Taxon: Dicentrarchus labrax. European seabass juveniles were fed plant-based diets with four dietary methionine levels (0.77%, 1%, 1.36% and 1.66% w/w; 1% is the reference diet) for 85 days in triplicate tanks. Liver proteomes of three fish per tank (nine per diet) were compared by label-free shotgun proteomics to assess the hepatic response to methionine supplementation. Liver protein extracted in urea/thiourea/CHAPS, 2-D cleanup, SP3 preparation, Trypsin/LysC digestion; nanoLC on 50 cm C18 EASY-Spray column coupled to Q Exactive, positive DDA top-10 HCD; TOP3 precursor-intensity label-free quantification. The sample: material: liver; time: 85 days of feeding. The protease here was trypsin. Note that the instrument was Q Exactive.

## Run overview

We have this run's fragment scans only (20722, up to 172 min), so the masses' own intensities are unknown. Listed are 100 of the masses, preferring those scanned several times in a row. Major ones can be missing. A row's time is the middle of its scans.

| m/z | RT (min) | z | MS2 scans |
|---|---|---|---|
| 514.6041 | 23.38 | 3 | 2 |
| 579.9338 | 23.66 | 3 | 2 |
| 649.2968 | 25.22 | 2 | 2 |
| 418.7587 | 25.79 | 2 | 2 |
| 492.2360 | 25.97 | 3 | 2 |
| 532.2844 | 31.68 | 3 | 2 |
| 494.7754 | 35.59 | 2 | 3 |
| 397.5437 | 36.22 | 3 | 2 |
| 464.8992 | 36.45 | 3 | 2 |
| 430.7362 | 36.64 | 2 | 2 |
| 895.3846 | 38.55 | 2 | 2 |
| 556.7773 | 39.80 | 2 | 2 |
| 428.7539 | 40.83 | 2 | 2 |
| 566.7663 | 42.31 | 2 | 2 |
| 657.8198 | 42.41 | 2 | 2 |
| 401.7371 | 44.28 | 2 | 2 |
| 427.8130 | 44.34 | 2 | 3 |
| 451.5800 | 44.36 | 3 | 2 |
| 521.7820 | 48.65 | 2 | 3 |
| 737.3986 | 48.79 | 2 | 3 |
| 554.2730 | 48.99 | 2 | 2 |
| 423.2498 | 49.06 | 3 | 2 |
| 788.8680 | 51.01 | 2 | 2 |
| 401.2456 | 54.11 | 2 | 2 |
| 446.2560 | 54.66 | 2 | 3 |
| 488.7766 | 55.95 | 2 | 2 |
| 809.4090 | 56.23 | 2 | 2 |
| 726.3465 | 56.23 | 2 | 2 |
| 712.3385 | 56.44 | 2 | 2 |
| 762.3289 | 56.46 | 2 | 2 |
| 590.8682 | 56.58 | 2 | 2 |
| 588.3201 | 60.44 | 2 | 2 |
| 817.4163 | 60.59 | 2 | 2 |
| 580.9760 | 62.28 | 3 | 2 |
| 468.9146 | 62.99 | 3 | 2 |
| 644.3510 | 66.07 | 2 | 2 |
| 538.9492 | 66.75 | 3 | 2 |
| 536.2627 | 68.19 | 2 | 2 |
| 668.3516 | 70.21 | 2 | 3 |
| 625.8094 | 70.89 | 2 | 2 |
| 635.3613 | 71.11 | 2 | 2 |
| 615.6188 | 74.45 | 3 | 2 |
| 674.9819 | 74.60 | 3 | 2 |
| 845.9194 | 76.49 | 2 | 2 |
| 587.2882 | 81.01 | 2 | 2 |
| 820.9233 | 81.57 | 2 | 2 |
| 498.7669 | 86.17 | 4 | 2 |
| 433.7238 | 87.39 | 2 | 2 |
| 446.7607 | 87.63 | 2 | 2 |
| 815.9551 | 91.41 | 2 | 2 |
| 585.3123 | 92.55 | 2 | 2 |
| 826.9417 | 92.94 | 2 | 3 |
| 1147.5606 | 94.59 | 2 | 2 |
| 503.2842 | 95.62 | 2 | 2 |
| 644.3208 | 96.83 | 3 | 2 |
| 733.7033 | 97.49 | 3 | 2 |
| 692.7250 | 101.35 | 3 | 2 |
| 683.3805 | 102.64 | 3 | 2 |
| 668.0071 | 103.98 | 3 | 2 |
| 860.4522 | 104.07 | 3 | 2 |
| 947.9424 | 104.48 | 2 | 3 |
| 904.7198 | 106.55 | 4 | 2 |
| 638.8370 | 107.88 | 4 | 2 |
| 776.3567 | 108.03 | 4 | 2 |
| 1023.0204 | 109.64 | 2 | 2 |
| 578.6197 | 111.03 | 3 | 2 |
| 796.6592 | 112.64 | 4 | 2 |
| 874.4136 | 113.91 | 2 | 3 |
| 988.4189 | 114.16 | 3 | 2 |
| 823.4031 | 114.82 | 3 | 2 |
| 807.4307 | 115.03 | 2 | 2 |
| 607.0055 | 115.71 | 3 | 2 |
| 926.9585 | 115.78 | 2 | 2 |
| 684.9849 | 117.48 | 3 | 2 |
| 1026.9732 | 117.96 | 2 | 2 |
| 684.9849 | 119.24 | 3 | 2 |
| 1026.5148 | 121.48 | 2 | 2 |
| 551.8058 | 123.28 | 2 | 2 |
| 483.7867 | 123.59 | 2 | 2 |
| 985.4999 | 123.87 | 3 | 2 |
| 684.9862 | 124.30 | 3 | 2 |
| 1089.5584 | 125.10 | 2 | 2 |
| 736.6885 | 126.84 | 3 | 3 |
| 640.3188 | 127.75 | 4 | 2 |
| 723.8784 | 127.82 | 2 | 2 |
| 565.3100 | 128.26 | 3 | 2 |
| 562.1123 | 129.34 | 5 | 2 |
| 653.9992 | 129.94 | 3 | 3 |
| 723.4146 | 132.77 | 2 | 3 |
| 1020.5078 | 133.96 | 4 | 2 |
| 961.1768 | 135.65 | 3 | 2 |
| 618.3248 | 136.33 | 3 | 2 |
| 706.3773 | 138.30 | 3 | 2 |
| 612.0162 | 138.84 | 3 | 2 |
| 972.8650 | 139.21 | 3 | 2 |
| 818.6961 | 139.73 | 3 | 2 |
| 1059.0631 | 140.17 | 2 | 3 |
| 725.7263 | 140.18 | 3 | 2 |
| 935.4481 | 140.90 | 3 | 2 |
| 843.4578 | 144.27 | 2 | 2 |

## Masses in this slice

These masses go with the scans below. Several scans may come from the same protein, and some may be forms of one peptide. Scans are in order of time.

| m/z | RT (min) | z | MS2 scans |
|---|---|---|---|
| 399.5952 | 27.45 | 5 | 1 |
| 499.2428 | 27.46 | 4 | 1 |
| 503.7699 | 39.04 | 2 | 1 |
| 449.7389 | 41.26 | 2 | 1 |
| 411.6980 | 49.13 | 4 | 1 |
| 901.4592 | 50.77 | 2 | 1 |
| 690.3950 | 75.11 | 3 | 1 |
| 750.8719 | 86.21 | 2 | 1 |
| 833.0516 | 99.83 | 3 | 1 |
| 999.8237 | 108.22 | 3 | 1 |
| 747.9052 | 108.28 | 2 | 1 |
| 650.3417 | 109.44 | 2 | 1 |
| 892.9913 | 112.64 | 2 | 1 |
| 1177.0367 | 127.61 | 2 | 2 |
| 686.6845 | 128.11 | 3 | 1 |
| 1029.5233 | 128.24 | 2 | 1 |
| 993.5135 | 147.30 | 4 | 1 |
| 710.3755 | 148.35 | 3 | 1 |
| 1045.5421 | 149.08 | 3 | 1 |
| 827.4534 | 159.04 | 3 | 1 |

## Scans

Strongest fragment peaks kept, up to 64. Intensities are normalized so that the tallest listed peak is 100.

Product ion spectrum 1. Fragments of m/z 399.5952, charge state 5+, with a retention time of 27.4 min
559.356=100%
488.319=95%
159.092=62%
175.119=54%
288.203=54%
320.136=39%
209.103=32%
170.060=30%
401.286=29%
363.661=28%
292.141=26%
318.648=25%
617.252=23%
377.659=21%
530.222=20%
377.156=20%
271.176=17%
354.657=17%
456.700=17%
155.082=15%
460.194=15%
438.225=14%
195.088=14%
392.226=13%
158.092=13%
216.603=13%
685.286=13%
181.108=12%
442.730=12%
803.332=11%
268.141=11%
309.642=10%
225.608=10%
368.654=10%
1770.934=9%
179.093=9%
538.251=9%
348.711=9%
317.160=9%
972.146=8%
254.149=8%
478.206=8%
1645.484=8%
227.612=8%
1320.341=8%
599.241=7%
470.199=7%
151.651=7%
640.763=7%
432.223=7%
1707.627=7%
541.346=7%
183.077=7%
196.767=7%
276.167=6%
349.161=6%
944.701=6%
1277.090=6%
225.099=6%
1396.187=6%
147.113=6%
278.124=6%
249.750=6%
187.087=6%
Peptide: EAHGTWERDESHASIIR
Conf.: 99%
Next best: n/a
Peak assignments:
158.09 → y(1)-17
159.09 → imm W
175.12 → y(1)
181.11 → int AH-28
183.08 → b(2)-18
195.09 → int HG
209.10 → int AH
225.10 → int SH
271.18 → y(2)-17
288.20 → y(2)
320.14 → b(3)-18
348.71 → y(6)^2
377.16 → b(4)-18
392.23 → y(7)^2
401.29 → y(3)
438.23 → y(11)^3
478.21 → b(5)-18
488.32 → y(4)
530.22 → int ERDE
541.35 → y(5)-18
559.36 → y(5)
640.76 → b(11)-18^2

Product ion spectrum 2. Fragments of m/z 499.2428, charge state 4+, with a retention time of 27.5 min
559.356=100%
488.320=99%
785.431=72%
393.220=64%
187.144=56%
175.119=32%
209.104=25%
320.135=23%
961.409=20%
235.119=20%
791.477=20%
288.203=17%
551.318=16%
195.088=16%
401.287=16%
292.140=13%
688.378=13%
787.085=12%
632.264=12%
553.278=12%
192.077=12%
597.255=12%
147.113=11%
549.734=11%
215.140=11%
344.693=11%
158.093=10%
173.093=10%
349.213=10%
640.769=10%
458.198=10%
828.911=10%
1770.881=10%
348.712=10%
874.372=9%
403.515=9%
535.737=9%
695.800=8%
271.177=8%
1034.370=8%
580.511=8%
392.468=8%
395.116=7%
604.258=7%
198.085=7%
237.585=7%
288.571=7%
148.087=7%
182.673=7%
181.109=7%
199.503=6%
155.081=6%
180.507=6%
Same neutral mass as scan 1, at another charge and at about the same time. Shared peaks include that scan's y(1), y(2), y(3), y(4), y(5) and y(6)^2.
Peptide: EAHGTWERDESHASIIR
Conf.: 99%
Next best: n/a
Peak assignments:
158.09 → y(1)-17
173.09 → a(2)
175.12 → y(1)
198.09 → b(4)^2
271.18 → y(2)-17
288.20 → y(2)
320.14 → b(3)-18
348.71 → y(6)^2
401.29 → y(3)
488.32 → y(4)
559.36 → y(5)
597.26 → b(10)-18^2
640.77 → b(11)-18^2
828.91 → y(14)^2

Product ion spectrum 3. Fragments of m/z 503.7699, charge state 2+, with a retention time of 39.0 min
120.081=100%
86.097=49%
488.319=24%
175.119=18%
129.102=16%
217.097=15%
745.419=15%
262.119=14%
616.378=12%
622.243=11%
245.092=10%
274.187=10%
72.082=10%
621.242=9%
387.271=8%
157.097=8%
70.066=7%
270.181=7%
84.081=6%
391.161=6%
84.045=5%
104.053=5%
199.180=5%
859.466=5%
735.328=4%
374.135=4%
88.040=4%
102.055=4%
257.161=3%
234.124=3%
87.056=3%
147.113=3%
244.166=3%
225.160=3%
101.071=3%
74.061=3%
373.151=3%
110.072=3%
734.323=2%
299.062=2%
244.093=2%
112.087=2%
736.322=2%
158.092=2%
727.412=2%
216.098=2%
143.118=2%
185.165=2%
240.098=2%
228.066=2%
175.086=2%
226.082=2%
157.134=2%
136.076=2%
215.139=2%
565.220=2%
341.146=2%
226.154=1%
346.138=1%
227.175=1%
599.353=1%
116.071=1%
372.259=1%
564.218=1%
Peptide: FDQQTIVR
Conf.: 99%
Next best: n/a
Peak assignments:
72.08 → imm V
74.06 → imm T
84.05 → imm Q-17
86.10 → imm L/I
88.04 → imm D
101.07 → imm Q
112.09 → imm R-17
120.08 → imm F
158.09 → y(1)-17
175.12 → y(1)
215.14 → int TI
216.10 → int DQ-28
244.09 → int DQ
245.09 → b(2)-18
257.16 → y(2)-17
274.19 → y(2)
373.15 → b(3)-18
374.14 → b(3)-17
387.27 → y(3)
391.16 → b(3)
488.32 → y(4)
599.35 → y(5)-17
616.38 → y(5)
727.41 → y(6)-17
859.47 → y(7)

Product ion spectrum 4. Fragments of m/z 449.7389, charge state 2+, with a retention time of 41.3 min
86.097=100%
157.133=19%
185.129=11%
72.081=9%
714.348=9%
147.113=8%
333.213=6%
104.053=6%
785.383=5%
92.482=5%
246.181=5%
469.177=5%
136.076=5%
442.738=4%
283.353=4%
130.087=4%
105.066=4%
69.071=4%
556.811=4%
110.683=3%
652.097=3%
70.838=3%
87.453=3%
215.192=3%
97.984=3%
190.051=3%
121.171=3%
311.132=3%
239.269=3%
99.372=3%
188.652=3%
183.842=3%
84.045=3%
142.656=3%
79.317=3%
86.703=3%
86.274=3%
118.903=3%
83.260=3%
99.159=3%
Peptide: IAMSYSVK
Conf.: 98%
Next best: n/a
Peak assignments:
72.08 → imm V
86.10 → imm L/I
104.05 → imm M
130.09 → y(1)-17
136.08 → imm Y
147.11 → y(1)
157.13 → a(2)
185.13 → b(2)
246.18 → y(2)
333.21 → y(3)
469.18 → int MSYS
714.35 → y(6)
785.38 → y(7)

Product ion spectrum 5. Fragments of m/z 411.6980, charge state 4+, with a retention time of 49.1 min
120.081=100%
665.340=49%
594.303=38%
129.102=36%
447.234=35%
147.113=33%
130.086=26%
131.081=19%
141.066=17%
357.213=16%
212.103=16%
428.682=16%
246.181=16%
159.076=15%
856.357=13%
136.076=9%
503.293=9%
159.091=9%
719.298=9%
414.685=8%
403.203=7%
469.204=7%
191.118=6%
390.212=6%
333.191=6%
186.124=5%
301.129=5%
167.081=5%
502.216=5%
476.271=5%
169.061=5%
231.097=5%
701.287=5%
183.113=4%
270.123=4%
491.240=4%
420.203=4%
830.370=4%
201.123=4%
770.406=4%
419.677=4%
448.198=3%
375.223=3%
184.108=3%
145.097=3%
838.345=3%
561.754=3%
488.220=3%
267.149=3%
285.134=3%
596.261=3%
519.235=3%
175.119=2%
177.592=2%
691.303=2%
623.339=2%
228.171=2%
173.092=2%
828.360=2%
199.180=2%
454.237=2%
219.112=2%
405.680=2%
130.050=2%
Peptide: EGGKDSYHFFTEVK
Conf.: 99%
Next best: n/a
Peak assignments:
120.08 → imm F
129.10 → y(1)-18
130.09 → y(1)-17
136.08 → imm Y
147.11 → y(1)
159.08 → a(2)
169.06 → b(2)-18
177.59 → b(4)-18^2
186.12 → int GK
228.17 → y(2)-18
231.10 → int TE
246.18 → y(2)
285.13 → int HF
301.13 → int YH
357.21 → y(3)-18
375.22 → y(3)
428.68 → b(8)-18^2
448.20 → int YHF
454.24 → y(7)^2
469.20 → b(5)-18
476.27 → y(4)
502.22 → b(9)-18^2
623.34 → y(5)
719.30 → b(7)-18
770.41 → y(6)
856.36 → b(8)-18
Another precursor seems to contribute: GTAFGGWK (2+), giving y(2) 333.19, y(3) 390.21, y(4) 447.23, y(5) 594.30, y(6) 665.34

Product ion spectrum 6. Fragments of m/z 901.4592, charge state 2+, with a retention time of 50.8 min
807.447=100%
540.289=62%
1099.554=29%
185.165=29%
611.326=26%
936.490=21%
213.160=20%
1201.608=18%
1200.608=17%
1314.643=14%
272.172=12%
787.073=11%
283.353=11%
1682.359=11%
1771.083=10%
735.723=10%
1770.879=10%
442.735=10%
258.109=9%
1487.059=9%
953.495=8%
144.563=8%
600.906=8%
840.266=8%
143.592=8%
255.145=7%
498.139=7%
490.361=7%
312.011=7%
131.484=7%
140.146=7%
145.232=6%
Peptide: LVSTSNTYEPVAPGNPR
Conf.: 99%
Next best: n/a
Peak assignments:
185.17 → a(2)
213.16 → b(2)
255.15 → y(2)-17
272.17 → y(2)
540.29 → y(5)
611.33 → y(6)
807.45 → y(8)
936.49 → y(9)
1099.55 → y(10)
1200.61 → y(11)
1201.61 → y(11) M+1
1314.64 → y(12)

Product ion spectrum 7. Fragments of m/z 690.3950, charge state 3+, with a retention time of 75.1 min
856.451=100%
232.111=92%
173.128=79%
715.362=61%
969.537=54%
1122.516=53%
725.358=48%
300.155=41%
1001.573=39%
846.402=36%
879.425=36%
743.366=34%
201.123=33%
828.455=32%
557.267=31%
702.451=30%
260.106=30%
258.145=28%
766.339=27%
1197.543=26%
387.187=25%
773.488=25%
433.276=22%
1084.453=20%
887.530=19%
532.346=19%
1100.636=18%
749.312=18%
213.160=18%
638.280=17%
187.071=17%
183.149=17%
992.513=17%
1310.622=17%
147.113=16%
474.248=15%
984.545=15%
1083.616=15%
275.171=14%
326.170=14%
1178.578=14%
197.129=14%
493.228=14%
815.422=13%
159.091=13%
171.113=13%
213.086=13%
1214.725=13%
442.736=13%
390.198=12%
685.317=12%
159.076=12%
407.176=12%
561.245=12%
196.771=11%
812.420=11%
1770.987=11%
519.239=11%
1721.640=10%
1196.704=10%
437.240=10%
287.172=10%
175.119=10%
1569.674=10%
Peptide: REVGDVSILVNNAGIVTGKK
Conf.: 99%
Next best: n/a
Peak assignments:
147.11 → y(1)
258.15 → int VTG
287.17 → int TGK
433.28 → y(4)
532.35 → y(5)
557.27 → b(5)
702.45 → y(7)
725.36 → b(7)-18
743.37 → b(7)
773.49 → y(8)
828.46 → a(8)
856.45 → b(8)
887.53 → y(9)
969.54 → b(9)
984.55 → y(10)-17
1001.57 → y(10)
1083.62 → y(11)-17
1100.64 → y(11)
1196.70 → y(12)-17
Another precursor seems to contribute: C(+57.02)VFEMPVENEK (2+), giving b(2) 260.11, y(3) 390.20, b(3) 407.18, y(4) 519.24, y(6) 715.36, y(7) 846.40, y(9) 1122.52

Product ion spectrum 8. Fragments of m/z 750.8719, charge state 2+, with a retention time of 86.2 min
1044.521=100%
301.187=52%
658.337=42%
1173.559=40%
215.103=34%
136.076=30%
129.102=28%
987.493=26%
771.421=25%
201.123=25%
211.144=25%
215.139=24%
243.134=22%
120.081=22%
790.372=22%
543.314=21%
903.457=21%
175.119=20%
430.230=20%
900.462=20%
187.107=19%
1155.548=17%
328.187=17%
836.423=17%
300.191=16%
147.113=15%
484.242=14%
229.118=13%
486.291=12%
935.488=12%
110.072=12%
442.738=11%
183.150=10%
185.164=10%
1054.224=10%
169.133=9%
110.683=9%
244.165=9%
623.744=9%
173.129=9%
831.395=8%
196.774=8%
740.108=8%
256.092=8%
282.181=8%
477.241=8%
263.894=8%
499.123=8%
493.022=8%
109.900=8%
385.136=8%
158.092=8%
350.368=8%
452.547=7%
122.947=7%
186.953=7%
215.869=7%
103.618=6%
Peptide: VDIEGSEIDIEGPK
Conf.: 99%
Next best: n/a
Peak assignments:
129.10 → y(1)-18
147.11 → y(1)
187.11 → a(2)
201.12 → int DI-28
215.10 → b(2)
215.14 → int IE-28
229.12 → int DI
243.13 → int IE
244.17 → y(2)
300.19 → a(3)
301.19 → y(3)
328.19 → b(3)
430.23 → y(4)
543.31 → y(5)
658.34 → y(6)
771.42 → y(7)
900.46 → y(8)
987.49 → y(9)
1044.52 → y(10)
1155.55 → y(11)-18
1173.56 → y(11)
Another precursor seems to contribute: ASDPLILGSC(+57.02)PEIK (2+), giving b(5) 484.24, y(4) 486.29, y(7) 790.37, y(8) 903.46

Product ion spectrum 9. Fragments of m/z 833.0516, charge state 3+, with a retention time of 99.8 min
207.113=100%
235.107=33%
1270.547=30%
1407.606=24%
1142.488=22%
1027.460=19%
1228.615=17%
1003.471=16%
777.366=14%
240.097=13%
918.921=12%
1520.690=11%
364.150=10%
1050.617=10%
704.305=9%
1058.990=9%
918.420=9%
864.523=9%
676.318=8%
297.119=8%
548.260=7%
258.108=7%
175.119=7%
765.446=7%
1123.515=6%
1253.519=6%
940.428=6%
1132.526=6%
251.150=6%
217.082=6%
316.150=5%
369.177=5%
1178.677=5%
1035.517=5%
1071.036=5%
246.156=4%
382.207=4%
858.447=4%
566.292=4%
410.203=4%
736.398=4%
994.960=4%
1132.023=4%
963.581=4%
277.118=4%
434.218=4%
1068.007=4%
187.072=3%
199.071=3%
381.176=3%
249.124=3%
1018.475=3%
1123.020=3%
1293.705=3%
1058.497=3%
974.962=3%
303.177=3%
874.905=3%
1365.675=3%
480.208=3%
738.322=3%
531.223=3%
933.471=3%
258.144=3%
Peptide: SFEQGLSEVLHQDSYTQNMQR
Conf.: 99%
Next best: n/a
Peak assignments:
175.12 → y(1)
199.07 → int SE-18
207.11 → a(2)
217.08 → int SE
235.11 → b(2)
240.10 → int EQ-18
249.12 → int FE-28
251.15 → int LH
258.11 → int EQ
258.14 → int GLS
277.12 → int FE
303.18 → y(2)
316.15 → int SEV
364.15 → b(3)
434.22 → y(3)
480.21 → int SYTQ
531.22 → b(5)-18
548.26 → y(4)
676.32 → y(5)
704.31 → y(11)^2
777.37 → y(6)
874.91 → y(14)^2
918.42 → y(15)^2
918.92 → y(15)^2 M+1
940.43 → y(7)
974.96 → y(16)^2
994.96 → y(17)-17^2
1003.47 → y(17)^2
1027.46 → y(8)
1058.50 → y(18)-18^2
1058.99 → y(18)-17^2
1123.02 → y(19)-18^2
1123.52 → y(19)-17^2
1132.02 → y(19)^2
1132.53 → y(19)^2 M+1
1142.49 → y(9)
1253.52 → y(10)-17
1270.55 → y(10)
1407.61 → y(11)
1520.69 → y(12)

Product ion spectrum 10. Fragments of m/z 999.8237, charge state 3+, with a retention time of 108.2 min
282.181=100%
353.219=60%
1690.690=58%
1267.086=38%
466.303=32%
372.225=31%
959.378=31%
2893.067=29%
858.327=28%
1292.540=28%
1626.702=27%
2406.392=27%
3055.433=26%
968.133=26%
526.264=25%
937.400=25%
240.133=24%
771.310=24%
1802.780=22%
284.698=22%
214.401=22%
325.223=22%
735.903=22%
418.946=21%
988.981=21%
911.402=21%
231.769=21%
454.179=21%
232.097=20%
Peptide: IAPAIATGNTVVAKPSEMTSVTSWMM(+15.99)C(+57.02)K
Conf.: 85%
Next best: n/a
Peak assignments:
240.13 → int APA
282.18 → b(3)
325.22 → a(4)
353.22 → b(4)
454.18 → y(3)
466.30 → b(5)
858.33 → y(6)
959.38 → y(7)
1626.70 → y(14)-64
1690.69 → y(14)

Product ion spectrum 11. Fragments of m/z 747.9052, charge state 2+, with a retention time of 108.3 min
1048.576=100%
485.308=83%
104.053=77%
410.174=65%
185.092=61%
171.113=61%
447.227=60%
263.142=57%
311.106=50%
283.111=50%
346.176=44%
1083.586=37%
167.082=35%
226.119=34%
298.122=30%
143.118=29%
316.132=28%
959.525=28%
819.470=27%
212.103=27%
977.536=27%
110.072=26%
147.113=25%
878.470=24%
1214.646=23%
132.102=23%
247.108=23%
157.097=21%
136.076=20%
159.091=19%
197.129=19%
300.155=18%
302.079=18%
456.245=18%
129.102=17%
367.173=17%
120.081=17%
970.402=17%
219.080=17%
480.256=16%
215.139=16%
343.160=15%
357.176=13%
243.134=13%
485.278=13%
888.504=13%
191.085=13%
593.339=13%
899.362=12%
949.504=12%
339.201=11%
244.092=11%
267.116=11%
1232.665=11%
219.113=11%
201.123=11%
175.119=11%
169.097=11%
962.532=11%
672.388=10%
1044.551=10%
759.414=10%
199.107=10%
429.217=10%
Peptide: VAGDLILHSAAPSMI
Conf.: 99%
Next best: n/a
Peak assignments:
104.05 → imm M
110.07 → imm H
132.10 → y(1)
143.12 → a(2)
171.11 → b(2)
244.09 → int AGD
263.14 → y(2)
298.12 → int PSM-18
316.13 → int PSM
343.16 → b(4)
357.18 → int AGDL
367.17 → int HSAA
429.22 → y(4)-18
447.23 → y(4)
456.25 → b(5)
819.47 → b(8)
959.53 → b(10)-18
977.54 → b(10)
1048.58 → b(11)
1214.65 → b(13)-18
1232.67 → b(13)

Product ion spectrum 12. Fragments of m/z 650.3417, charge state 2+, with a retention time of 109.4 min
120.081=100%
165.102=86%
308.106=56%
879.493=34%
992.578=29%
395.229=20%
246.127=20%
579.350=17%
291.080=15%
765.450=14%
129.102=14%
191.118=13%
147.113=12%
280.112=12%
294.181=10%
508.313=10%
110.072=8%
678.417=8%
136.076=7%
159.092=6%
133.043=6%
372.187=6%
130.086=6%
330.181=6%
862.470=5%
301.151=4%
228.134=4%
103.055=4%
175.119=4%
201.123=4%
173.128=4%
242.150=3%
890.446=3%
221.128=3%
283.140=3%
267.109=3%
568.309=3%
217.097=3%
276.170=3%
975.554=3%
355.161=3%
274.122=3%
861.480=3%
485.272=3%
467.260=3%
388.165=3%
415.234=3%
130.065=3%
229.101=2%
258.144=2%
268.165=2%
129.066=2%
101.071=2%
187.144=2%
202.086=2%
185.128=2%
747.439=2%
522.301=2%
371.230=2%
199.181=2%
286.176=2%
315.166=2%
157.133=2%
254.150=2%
Peptide: FC(+57.02)INSVALTFK
Conf.: 99%
Next best: n/a
Peak assignments:
120.08 → imm F
129.10 → y(1)-18
130.09 → y(1)-17
133.04 → imm C(cam)
147.11 → y(1)
157.13 → int AL-28
185.13 → int AL
228.13 → int IN
246.13 → int C(+57.02)I-28
258.14 → int SVA
268.17 → int ALT-18
274.12 → int C(+57.02)I
276.17 → y(2)-18
280.11 → a(2)
283.14 → int NSV-18
286.18 → int ALT
294.18 → y(2)
301.15 → int NSV
308.11 → b(2)
315.17 → int INS
371.23 → int SVAL
372.19 → int NSVA
388.17 → int C(+57.02)IN
395.23 → y(3)
508.31 → y(4)
579.35 → y(5)
678.42 → y(6)
747.44 → y(7)-18
765.45 → y(7)
861.48 → y(8)-18
862.47 → y(8)-17
879.49 → y(8)
975.55 → y(9)-17
992.58 → y(9)

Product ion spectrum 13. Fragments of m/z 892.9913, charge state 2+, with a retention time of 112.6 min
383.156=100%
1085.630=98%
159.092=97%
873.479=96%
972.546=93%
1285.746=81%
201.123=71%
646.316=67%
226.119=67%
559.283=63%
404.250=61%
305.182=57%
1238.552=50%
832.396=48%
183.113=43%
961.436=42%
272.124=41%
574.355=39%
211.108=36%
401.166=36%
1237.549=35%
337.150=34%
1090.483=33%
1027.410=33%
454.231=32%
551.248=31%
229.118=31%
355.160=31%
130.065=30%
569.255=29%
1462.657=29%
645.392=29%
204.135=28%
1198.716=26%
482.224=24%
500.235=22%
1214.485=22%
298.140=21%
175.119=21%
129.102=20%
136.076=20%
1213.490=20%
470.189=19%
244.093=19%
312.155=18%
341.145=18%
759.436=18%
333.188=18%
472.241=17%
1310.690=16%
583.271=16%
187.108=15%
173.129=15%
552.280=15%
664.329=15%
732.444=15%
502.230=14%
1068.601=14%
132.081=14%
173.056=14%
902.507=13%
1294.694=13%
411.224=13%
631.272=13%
Peptide: EVGDVSILVNNAGIVTGK
Conf.: 99%
Next best: n/a
Peak assignments:
129.10 → y(1)-18
173.06 → int GD
187.11 → y(2)-17
201.12 → a(2)
204.14 → y(2)
211.11 → b(2)-18
229.12 → b(2)
272.12 → int VGD
305.18 → y(3)
383.16 → b(4)-18
401.17 → b(4)
404.25 → y(4)
472.24 → a(5)
482.22 → b(5)-18
500.24 → b(5)
569.26 → b(6)-18
574.36 → y(6)
645.39 → y(7)
759.44 → y(8)
873.48 → y(9)
972.55 → y(10)
1068.60 → y(11)-17
1085.63 → y(11)
1198.72 → y(12)
1285.75 → y(13)
Another precursor seems to contribute: NTHGPGMSMNWPQFEEWSPEASR (3+), giving y(1) 175.12, y(3) 333.19, y(5) 559.28, y(6) 646.32, y(7) 832.40, y(8) 961.44, b(10) 1027.41, y(9) 1090.48, b(11) 1213.49, y(10) 1237.55, y(12) 1462.66

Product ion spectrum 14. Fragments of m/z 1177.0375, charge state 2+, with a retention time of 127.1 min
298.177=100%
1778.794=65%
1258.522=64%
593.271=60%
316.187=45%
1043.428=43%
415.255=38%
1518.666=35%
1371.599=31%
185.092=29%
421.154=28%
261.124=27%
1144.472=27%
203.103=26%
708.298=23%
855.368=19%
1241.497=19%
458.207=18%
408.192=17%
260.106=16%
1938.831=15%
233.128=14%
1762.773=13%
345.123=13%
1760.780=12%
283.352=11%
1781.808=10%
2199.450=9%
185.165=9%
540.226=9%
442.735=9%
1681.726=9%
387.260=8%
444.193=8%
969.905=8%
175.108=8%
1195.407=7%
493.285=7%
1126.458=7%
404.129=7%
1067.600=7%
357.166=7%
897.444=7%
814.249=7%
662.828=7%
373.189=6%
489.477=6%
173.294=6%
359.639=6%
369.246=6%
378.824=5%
Peptide: TTIVC(+57.02)PYFINTGMFDGC(+57.02)QTK
Conf.: 98%
Next best: n/a
Peak assignments:
175.11 → a(2)
185.09 → b(2)-18
203.10 → b(2)
233.13 → int PY-28
260.11 → int VC(+57.02)
261.12 → int PY
298.18 → b(3)-18
316.19 → b(3)
373.19 → int IVC(+57.02)
387.26 → a(4)
408.19 → int PYF
415.26 → b(4)
421.15 → int C(+57.02)PY
593.27 → y(5)
708.30 → y(6)
855.37 → y(7)
969.91 → y(16)^2
1043.43 → y(9)
1126.46 → y(10)-18
1144.47 → y(10)
1241.50 → y(11)-17
1258.52 → y(11)
1371.60 → y(12)
1518.67 → y(13)
1681.73 → y(14)
1760.78 → b(15)
1778.79 → y(15)
1938.83 → y(16)

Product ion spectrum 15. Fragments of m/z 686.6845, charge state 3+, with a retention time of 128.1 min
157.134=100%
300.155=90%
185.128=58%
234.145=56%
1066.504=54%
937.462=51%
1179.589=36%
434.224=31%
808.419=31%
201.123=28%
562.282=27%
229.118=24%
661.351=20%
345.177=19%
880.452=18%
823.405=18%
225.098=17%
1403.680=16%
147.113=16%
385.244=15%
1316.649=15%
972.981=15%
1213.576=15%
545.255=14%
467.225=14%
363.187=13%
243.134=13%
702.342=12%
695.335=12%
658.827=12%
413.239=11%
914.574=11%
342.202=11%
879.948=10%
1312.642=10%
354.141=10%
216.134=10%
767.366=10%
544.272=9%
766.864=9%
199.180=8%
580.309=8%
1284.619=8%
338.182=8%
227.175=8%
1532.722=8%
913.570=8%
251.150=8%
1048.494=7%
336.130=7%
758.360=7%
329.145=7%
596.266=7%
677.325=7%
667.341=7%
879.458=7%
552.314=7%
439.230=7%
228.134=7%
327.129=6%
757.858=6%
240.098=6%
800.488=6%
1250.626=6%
Peptide: LADLLESHLEEFVQAESK
Conf.: 99%
Next best: n/a
Peak assignments:
147.11 → y(1)
157.13 → a(2)
185.13 → b(2)
199.18 → int LL-28
201.12 → int DL-28
216.13 → y(2)-18
225.10 → int SH
227.18 → int LL
228.13 → int VQ
229.12 → int DL
234.15 → y(2)
243.13 → int LE
251.15 → int HL
300.16 → b(3)
329.15 → int QAE
336.13 → int ESH-18
338.18 → int SHL
342.20 → int DLL
345.18 → y(3)-18
354.14 → int ESH
363.19 → y(3)
385.24 → a(4)
413.24 → b(4)
434.22 → y(4)
467.23 → int LESH
544.27 → y(5)-18
545.26 → y(5)-17
562.28 → y(5)
658.83 → y(11)^2
661.35 → y(6)
702.34 → y(12)^2
757.86 → y(13)-18^2
758.36 → y(13)-18^2 M+1
766.86 → y(13)^2
767.37 → y(13)^2 M+1
808.42 → y(7)
823.41 → y(14)^2
879.46 → b(8)
879.95 → y(15)^2
880.45 → y(15)^2 M+1
937.46 → y(8)
972.98 → y(17)^2
1048.49 → y(9)-18
1066.50 → y(9)
1179.59 → y(10)
1250.63 → b(11)
1316.65 → y(11)
1403.68 → y(12)
1532.72 → y(13)

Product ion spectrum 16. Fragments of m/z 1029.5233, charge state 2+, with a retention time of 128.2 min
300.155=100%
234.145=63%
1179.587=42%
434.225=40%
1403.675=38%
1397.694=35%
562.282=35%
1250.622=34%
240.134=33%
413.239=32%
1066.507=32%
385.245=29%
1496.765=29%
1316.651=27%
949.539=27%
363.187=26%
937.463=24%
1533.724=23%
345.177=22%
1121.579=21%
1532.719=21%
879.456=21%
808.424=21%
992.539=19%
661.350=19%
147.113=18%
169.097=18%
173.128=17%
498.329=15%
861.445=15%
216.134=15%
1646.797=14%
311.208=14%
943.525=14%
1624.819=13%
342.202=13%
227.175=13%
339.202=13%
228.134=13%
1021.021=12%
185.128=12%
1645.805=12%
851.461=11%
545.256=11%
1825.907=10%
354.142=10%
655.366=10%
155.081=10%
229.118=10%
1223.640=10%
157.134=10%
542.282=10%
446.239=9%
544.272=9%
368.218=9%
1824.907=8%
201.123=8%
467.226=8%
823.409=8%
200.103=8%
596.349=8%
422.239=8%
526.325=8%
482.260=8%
The same neutral mass as scan 15, in a different charge state and at about the same time. The peaks in common include scan 15's y(7), y(8), y(9), y(10), y(11), y(12), y(13) and y(14)^2.
Peptide: LADLLESHLEEFVQAESK
Conf.: 99%
Next best: n/a
Peak assignments:
147.11 → y(1)
157.13 → a(2)
185.13 → b(2)
200.10 → int QA
201.12 → int DL-28
216.13 → y(2)-18
227.18 → int LL
228.13 → int VQ
229.12 → int DL
234.15 → y(2)
300.16 → b(3)
342.20 → int DLL
345.18 → y(3)-18
354.14 → int ESH
363.19 → y(3)
385.25 → a(4)
413.24 → b(4)
434.23 → y(4)
446.24 → int FVQA
467.23 → int LESH
498.33 → a(5)
526.33 → b(5)
544.27 → y(5)-18
545.26 → y(5)-17
562.28 → y(5)
655.37 → b(6)
661.35 → y(6)
808.42 → y(7)
823.41 → y(14)^2
851.46 → a(8)
861.45 → b(8)-18
879.46 → b(8)
937.46 → y(8)
992.54 → b(9)
1066.51 → y(9)
1121.58 → b(10)
1179.59 → y(10)
1250.62 → b(11)
1316.65 → y(11)
1397.69 → b(12)
1403.68 → y(12)
1496.77 → b(13)
1532.72 → y(13)
1533.72 → y(13) M+1
1624.82 → b(14)
1645.81 → y(14)
1646.80 → y(14) M+1
1824.91 → b(16)
1825.91 → b(16) M+1

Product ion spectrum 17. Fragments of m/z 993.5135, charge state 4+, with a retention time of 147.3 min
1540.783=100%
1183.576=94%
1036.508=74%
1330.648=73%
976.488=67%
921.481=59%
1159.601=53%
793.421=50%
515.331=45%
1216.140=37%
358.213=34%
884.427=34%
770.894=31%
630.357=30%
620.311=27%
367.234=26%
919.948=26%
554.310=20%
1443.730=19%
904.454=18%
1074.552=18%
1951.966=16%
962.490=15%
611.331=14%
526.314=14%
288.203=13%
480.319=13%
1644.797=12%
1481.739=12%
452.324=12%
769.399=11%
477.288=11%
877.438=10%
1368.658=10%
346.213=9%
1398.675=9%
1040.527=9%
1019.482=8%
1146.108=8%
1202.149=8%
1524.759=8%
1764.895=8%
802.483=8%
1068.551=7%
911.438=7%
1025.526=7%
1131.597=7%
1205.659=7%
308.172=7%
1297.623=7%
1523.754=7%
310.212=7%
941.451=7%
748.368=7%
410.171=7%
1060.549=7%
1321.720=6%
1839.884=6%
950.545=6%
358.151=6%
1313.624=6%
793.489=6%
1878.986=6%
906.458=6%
Peptide: VFVAHGGTN(+0.98)GVQEAIYHGIPVLGIPLFFDQYDNLLR
Conf.: 98%
Next best: n/a
Peak assignments:
288.20 → y(2)
308.17 → int VAH
310.21 → int IPV
346.21 → b(3)
358.15 → int YHG
358.21 → int PLF
367.23 → int GIPV
410.17 → int FFD
480.32 → int PVLGI
515.33 → y(4)
526.31 → a(5)
554.31 → b(5)
611.33 → b(6)
620.31 → int PLFFD
630.36 → y(5)
748.37 → int PLFFDQ
769.40 → b(8)
770.89 → y(12)^2
793.42 → y(6)
884.43 → b(9)
904.45 → y(7)-17
911.44 → b(18)-17^2
919.95 → b(18)^2
921.48 → y(7)
941.45 → b(10)
976.49 → b(19)^2
1019.48 → y(8)-17
1036.51 → y(8)
1040.53 → b(11)
1074.55 → b(21)^2
1159.60 → b(23)^2
1183.58 → y(9)
1216.14 → b(24)^2
1297.62 → b(13)
1313.62 → y(10)-17
1330.65 → y(10)
1368.66 → b(14)
1443.73 → y(11)
1481.74 → b(15)
1523.75 → y(12)-17
1524.76 → y(12)-17 M+1
1540.78 → y(12)
1644.80 → b(16)
1951.97 → b(19)

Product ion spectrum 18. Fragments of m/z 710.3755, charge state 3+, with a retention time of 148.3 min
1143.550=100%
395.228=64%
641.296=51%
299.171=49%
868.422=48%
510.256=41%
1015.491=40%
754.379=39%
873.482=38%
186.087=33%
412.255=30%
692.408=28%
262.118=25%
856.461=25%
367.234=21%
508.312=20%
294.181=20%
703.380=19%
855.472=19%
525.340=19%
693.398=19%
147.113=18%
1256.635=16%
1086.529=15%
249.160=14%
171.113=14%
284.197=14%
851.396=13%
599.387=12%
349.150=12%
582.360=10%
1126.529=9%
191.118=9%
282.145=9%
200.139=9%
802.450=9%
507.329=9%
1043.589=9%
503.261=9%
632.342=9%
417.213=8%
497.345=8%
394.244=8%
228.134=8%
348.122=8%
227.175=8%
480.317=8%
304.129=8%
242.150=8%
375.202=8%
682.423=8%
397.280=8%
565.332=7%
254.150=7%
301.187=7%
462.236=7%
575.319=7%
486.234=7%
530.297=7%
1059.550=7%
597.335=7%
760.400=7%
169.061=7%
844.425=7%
Peptide: QGILLGQYLGAFNLMDTFK
Conf.: 99%
Next best: n/a
Peak assignments:
147.11 → y(1)
169.06 → b(2)-17
171.11 → int GI
186.09 → b(2)
200.14 → int NL-28
227.18 → int IL
228.13 → int NL
242.15 → int LGA
262.12 → int FN
282.15 → b(3)-17
284.20 → int GIL
294.18 → y(2)
299.17 → b(3)
348.12 → int MDT
349.15 → int GQY
375.20 → int FNL
394.24 → b(4)-18
395.23 → y(3)
397.28 → int GILL
412.26 → b(4)
462.24 → int LGQY
497.35 → a(5)
507.33 → b(5)-18
508.31 → b(5)-17
510.26 → y(4)
525.34 → b(5)
565.33 → b(6)-17
582.36 → b(6)
641.30 → y(5)
692.41 → b(7)-18
693.40 → b(7)-17
754.38 → y(6)
851.40 → y(7)-17
855.47 → b(8)-18
856.46 → b(8)-17
868.42 → y(7)
873.48 → b(8)
1015.49 → y(8)
1043.59 → b(10)
1086.53 → y(9)
1126.53 → y(10)-17
1143.55 → y(10)
1256.64 → y(11)

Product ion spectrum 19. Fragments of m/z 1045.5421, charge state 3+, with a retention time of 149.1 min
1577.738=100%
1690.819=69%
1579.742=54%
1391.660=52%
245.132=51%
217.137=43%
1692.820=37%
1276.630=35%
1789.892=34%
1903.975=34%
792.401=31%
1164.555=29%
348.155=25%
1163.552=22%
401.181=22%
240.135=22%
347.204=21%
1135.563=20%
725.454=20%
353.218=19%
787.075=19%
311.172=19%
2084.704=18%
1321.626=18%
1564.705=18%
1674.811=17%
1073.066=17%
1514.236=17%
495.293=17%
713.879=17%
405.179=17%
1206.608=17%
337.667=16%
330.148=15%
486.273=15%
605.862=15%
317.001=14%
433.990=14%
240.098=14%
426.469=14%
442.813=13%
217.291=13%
Peptide: LMAQEFAALGTVLVLWDINQEGMKETAR
Conf.: 90%
Next best: n/a
Peak assignments:
217.14 → a(2)
245.13 → b(2)
347.20 → y(3)
348.16 → int EFA
405.18 → int QEF
792.40 → y(7)
1163.55 → y(10)
1164.56 → y(10) M+1
1276.63 → y(11)
1391.66 → y(12)
1577.74 → y(13)
1690.82 → y(14)
1789.89 → y(15)

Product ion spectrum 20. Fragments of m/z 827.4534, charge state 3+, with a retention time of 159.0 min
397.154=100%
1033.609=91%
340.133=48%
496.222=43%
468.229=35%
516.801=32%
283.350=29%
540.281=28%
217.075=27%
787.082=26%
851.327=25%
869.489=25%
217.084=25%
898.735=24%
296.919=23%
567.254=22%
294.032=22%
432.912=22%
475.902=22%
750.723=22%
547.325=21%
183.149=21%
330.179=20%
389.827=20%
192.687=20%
Peptide: C(+39.99)PVGVAGLISPWNLPLYLLTWK
Conf.: 40%
Next best: n/a
Peak assignments:
340.13 → b(3)
397.15 → b(4)
468.23 → a(5)
496.22 → b(5)
547.33 → y(4)
567.25 → b(6)
1033.61 → y(8)

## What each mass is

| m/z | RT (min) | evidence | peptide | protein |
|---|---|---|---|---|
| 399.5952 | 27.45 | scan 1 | EAHGTWERDESHASIIR | armc3 |
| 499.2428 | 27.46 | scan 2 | EAHGTWERDESHASIIR | armc3 |
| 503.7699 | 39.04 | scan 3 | FDQQTIVR | lgals3a |
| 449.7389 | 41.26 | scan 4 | IAMSYSVK | tm9sf3 |
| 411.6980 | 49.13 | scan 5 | EGGKDSYHFFTEVK | aldh8a1 |
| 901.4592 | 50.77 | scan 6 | LVSTSNTYEPVAPGNPR | TPK1 |
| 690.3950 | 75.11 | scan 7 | REVGDVSILVNNAGIVTGKK | Epidermal retinal dehydrogenase 2 (A0A8P4K722) |
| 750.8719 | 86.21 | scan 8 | VDIEGSEIDIEGPK | PDZ domain-containing protein (A0A8P4KK15) |
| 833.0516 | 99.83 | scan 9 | SFEQGLSEVLHQDSYTQNMQR | ugt5d1 |
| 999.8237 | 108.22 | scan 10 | IAPAIATGNTVVAKPSEMTSVTSWMM(+15.99)C(+57.02)K | aldh8a1 |
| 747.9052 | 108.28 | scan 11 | VAGDLILHSAAPSMI | lgals3a |
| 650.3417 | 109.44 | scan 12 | FC(+57.02)INSVALTFK | armc3 |
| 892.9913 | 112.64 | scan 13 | EVGDVSILVNNAGIVTGK | Epidermal retinal dehydrogenase 2 (A0A8P4K722) |
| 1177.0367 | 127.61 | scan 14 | TTIVC(+57.02)PYFINTGMFDGC(+57.02)QTK | Epidermal retinal dehydrogenase 2 (A0A8P4K722) |
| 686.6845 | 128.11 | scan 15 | LADLLESHLEEFVQAESK | aldh8a1 |
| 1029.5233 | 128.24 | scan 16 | LADLLESHLEEFVQAESK | aldh8a1 |
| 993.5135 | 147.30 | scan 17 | VFVAHGGTN(+0.98)GVQEAIYHGIPVLGIPLFFDQYDNLLR | ugt5d1 |
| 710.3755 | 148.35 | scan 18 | QGILLGQYLGAFNLMDTFK | Epidermal retinal dehydrogenase 2 (A0A8P4K722) |
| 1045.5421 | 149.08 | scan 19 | LMAQEFAALGTVLVLWDINQEGMKETAR | Epidermal retinal dehydrogenase 2 (A0A8P4K722) |
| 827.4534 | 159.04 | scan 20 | C(+39.99)PVGVAGLISPWNLPLYLLTWK (only a guess) | aldh8a1, if the peptide is right |

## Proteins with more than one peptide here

- Scans 1, 2 and 12: 2 peptides of Methionine-R-sulfoxide reductase B2, mitochondrial (armc3, A0A8C4NMI6). These scans cover residues 883-899 and 936-946 of its 959 residues.
- Scans 3 and 11: 2 peptides of Galectin (lgals3a, A0A8C4IQQ3). These scans cover residues 297-304 and 367-381 of its 381 residues.
- Scans 5, 10, 15 and 16: 3 peptides of 2-aminomuconic semialdehyde dehydrogenase (aldh8a1, A0A8C4E694). These scans cover residues 75-92, 164-191 and 467-480 of its 486 residues. Scan 20 may belong here too.
- Scans 7, 13, 14, 18 and 19: 5 peptides of Epidermal retinal dehydrogenase 2 (LOC127370060, A0A8P4K722). These scans cover residues 51-78, 110-129, 214-233 and 281-299 of its 306 residues.
- Scans 9 and 17: 2 peptides of UDP-glucuronosyltransferase (ugt5d1, A0A8C4DWD0). These scans cover residues 372-407 and 426-446 of its 530 residues.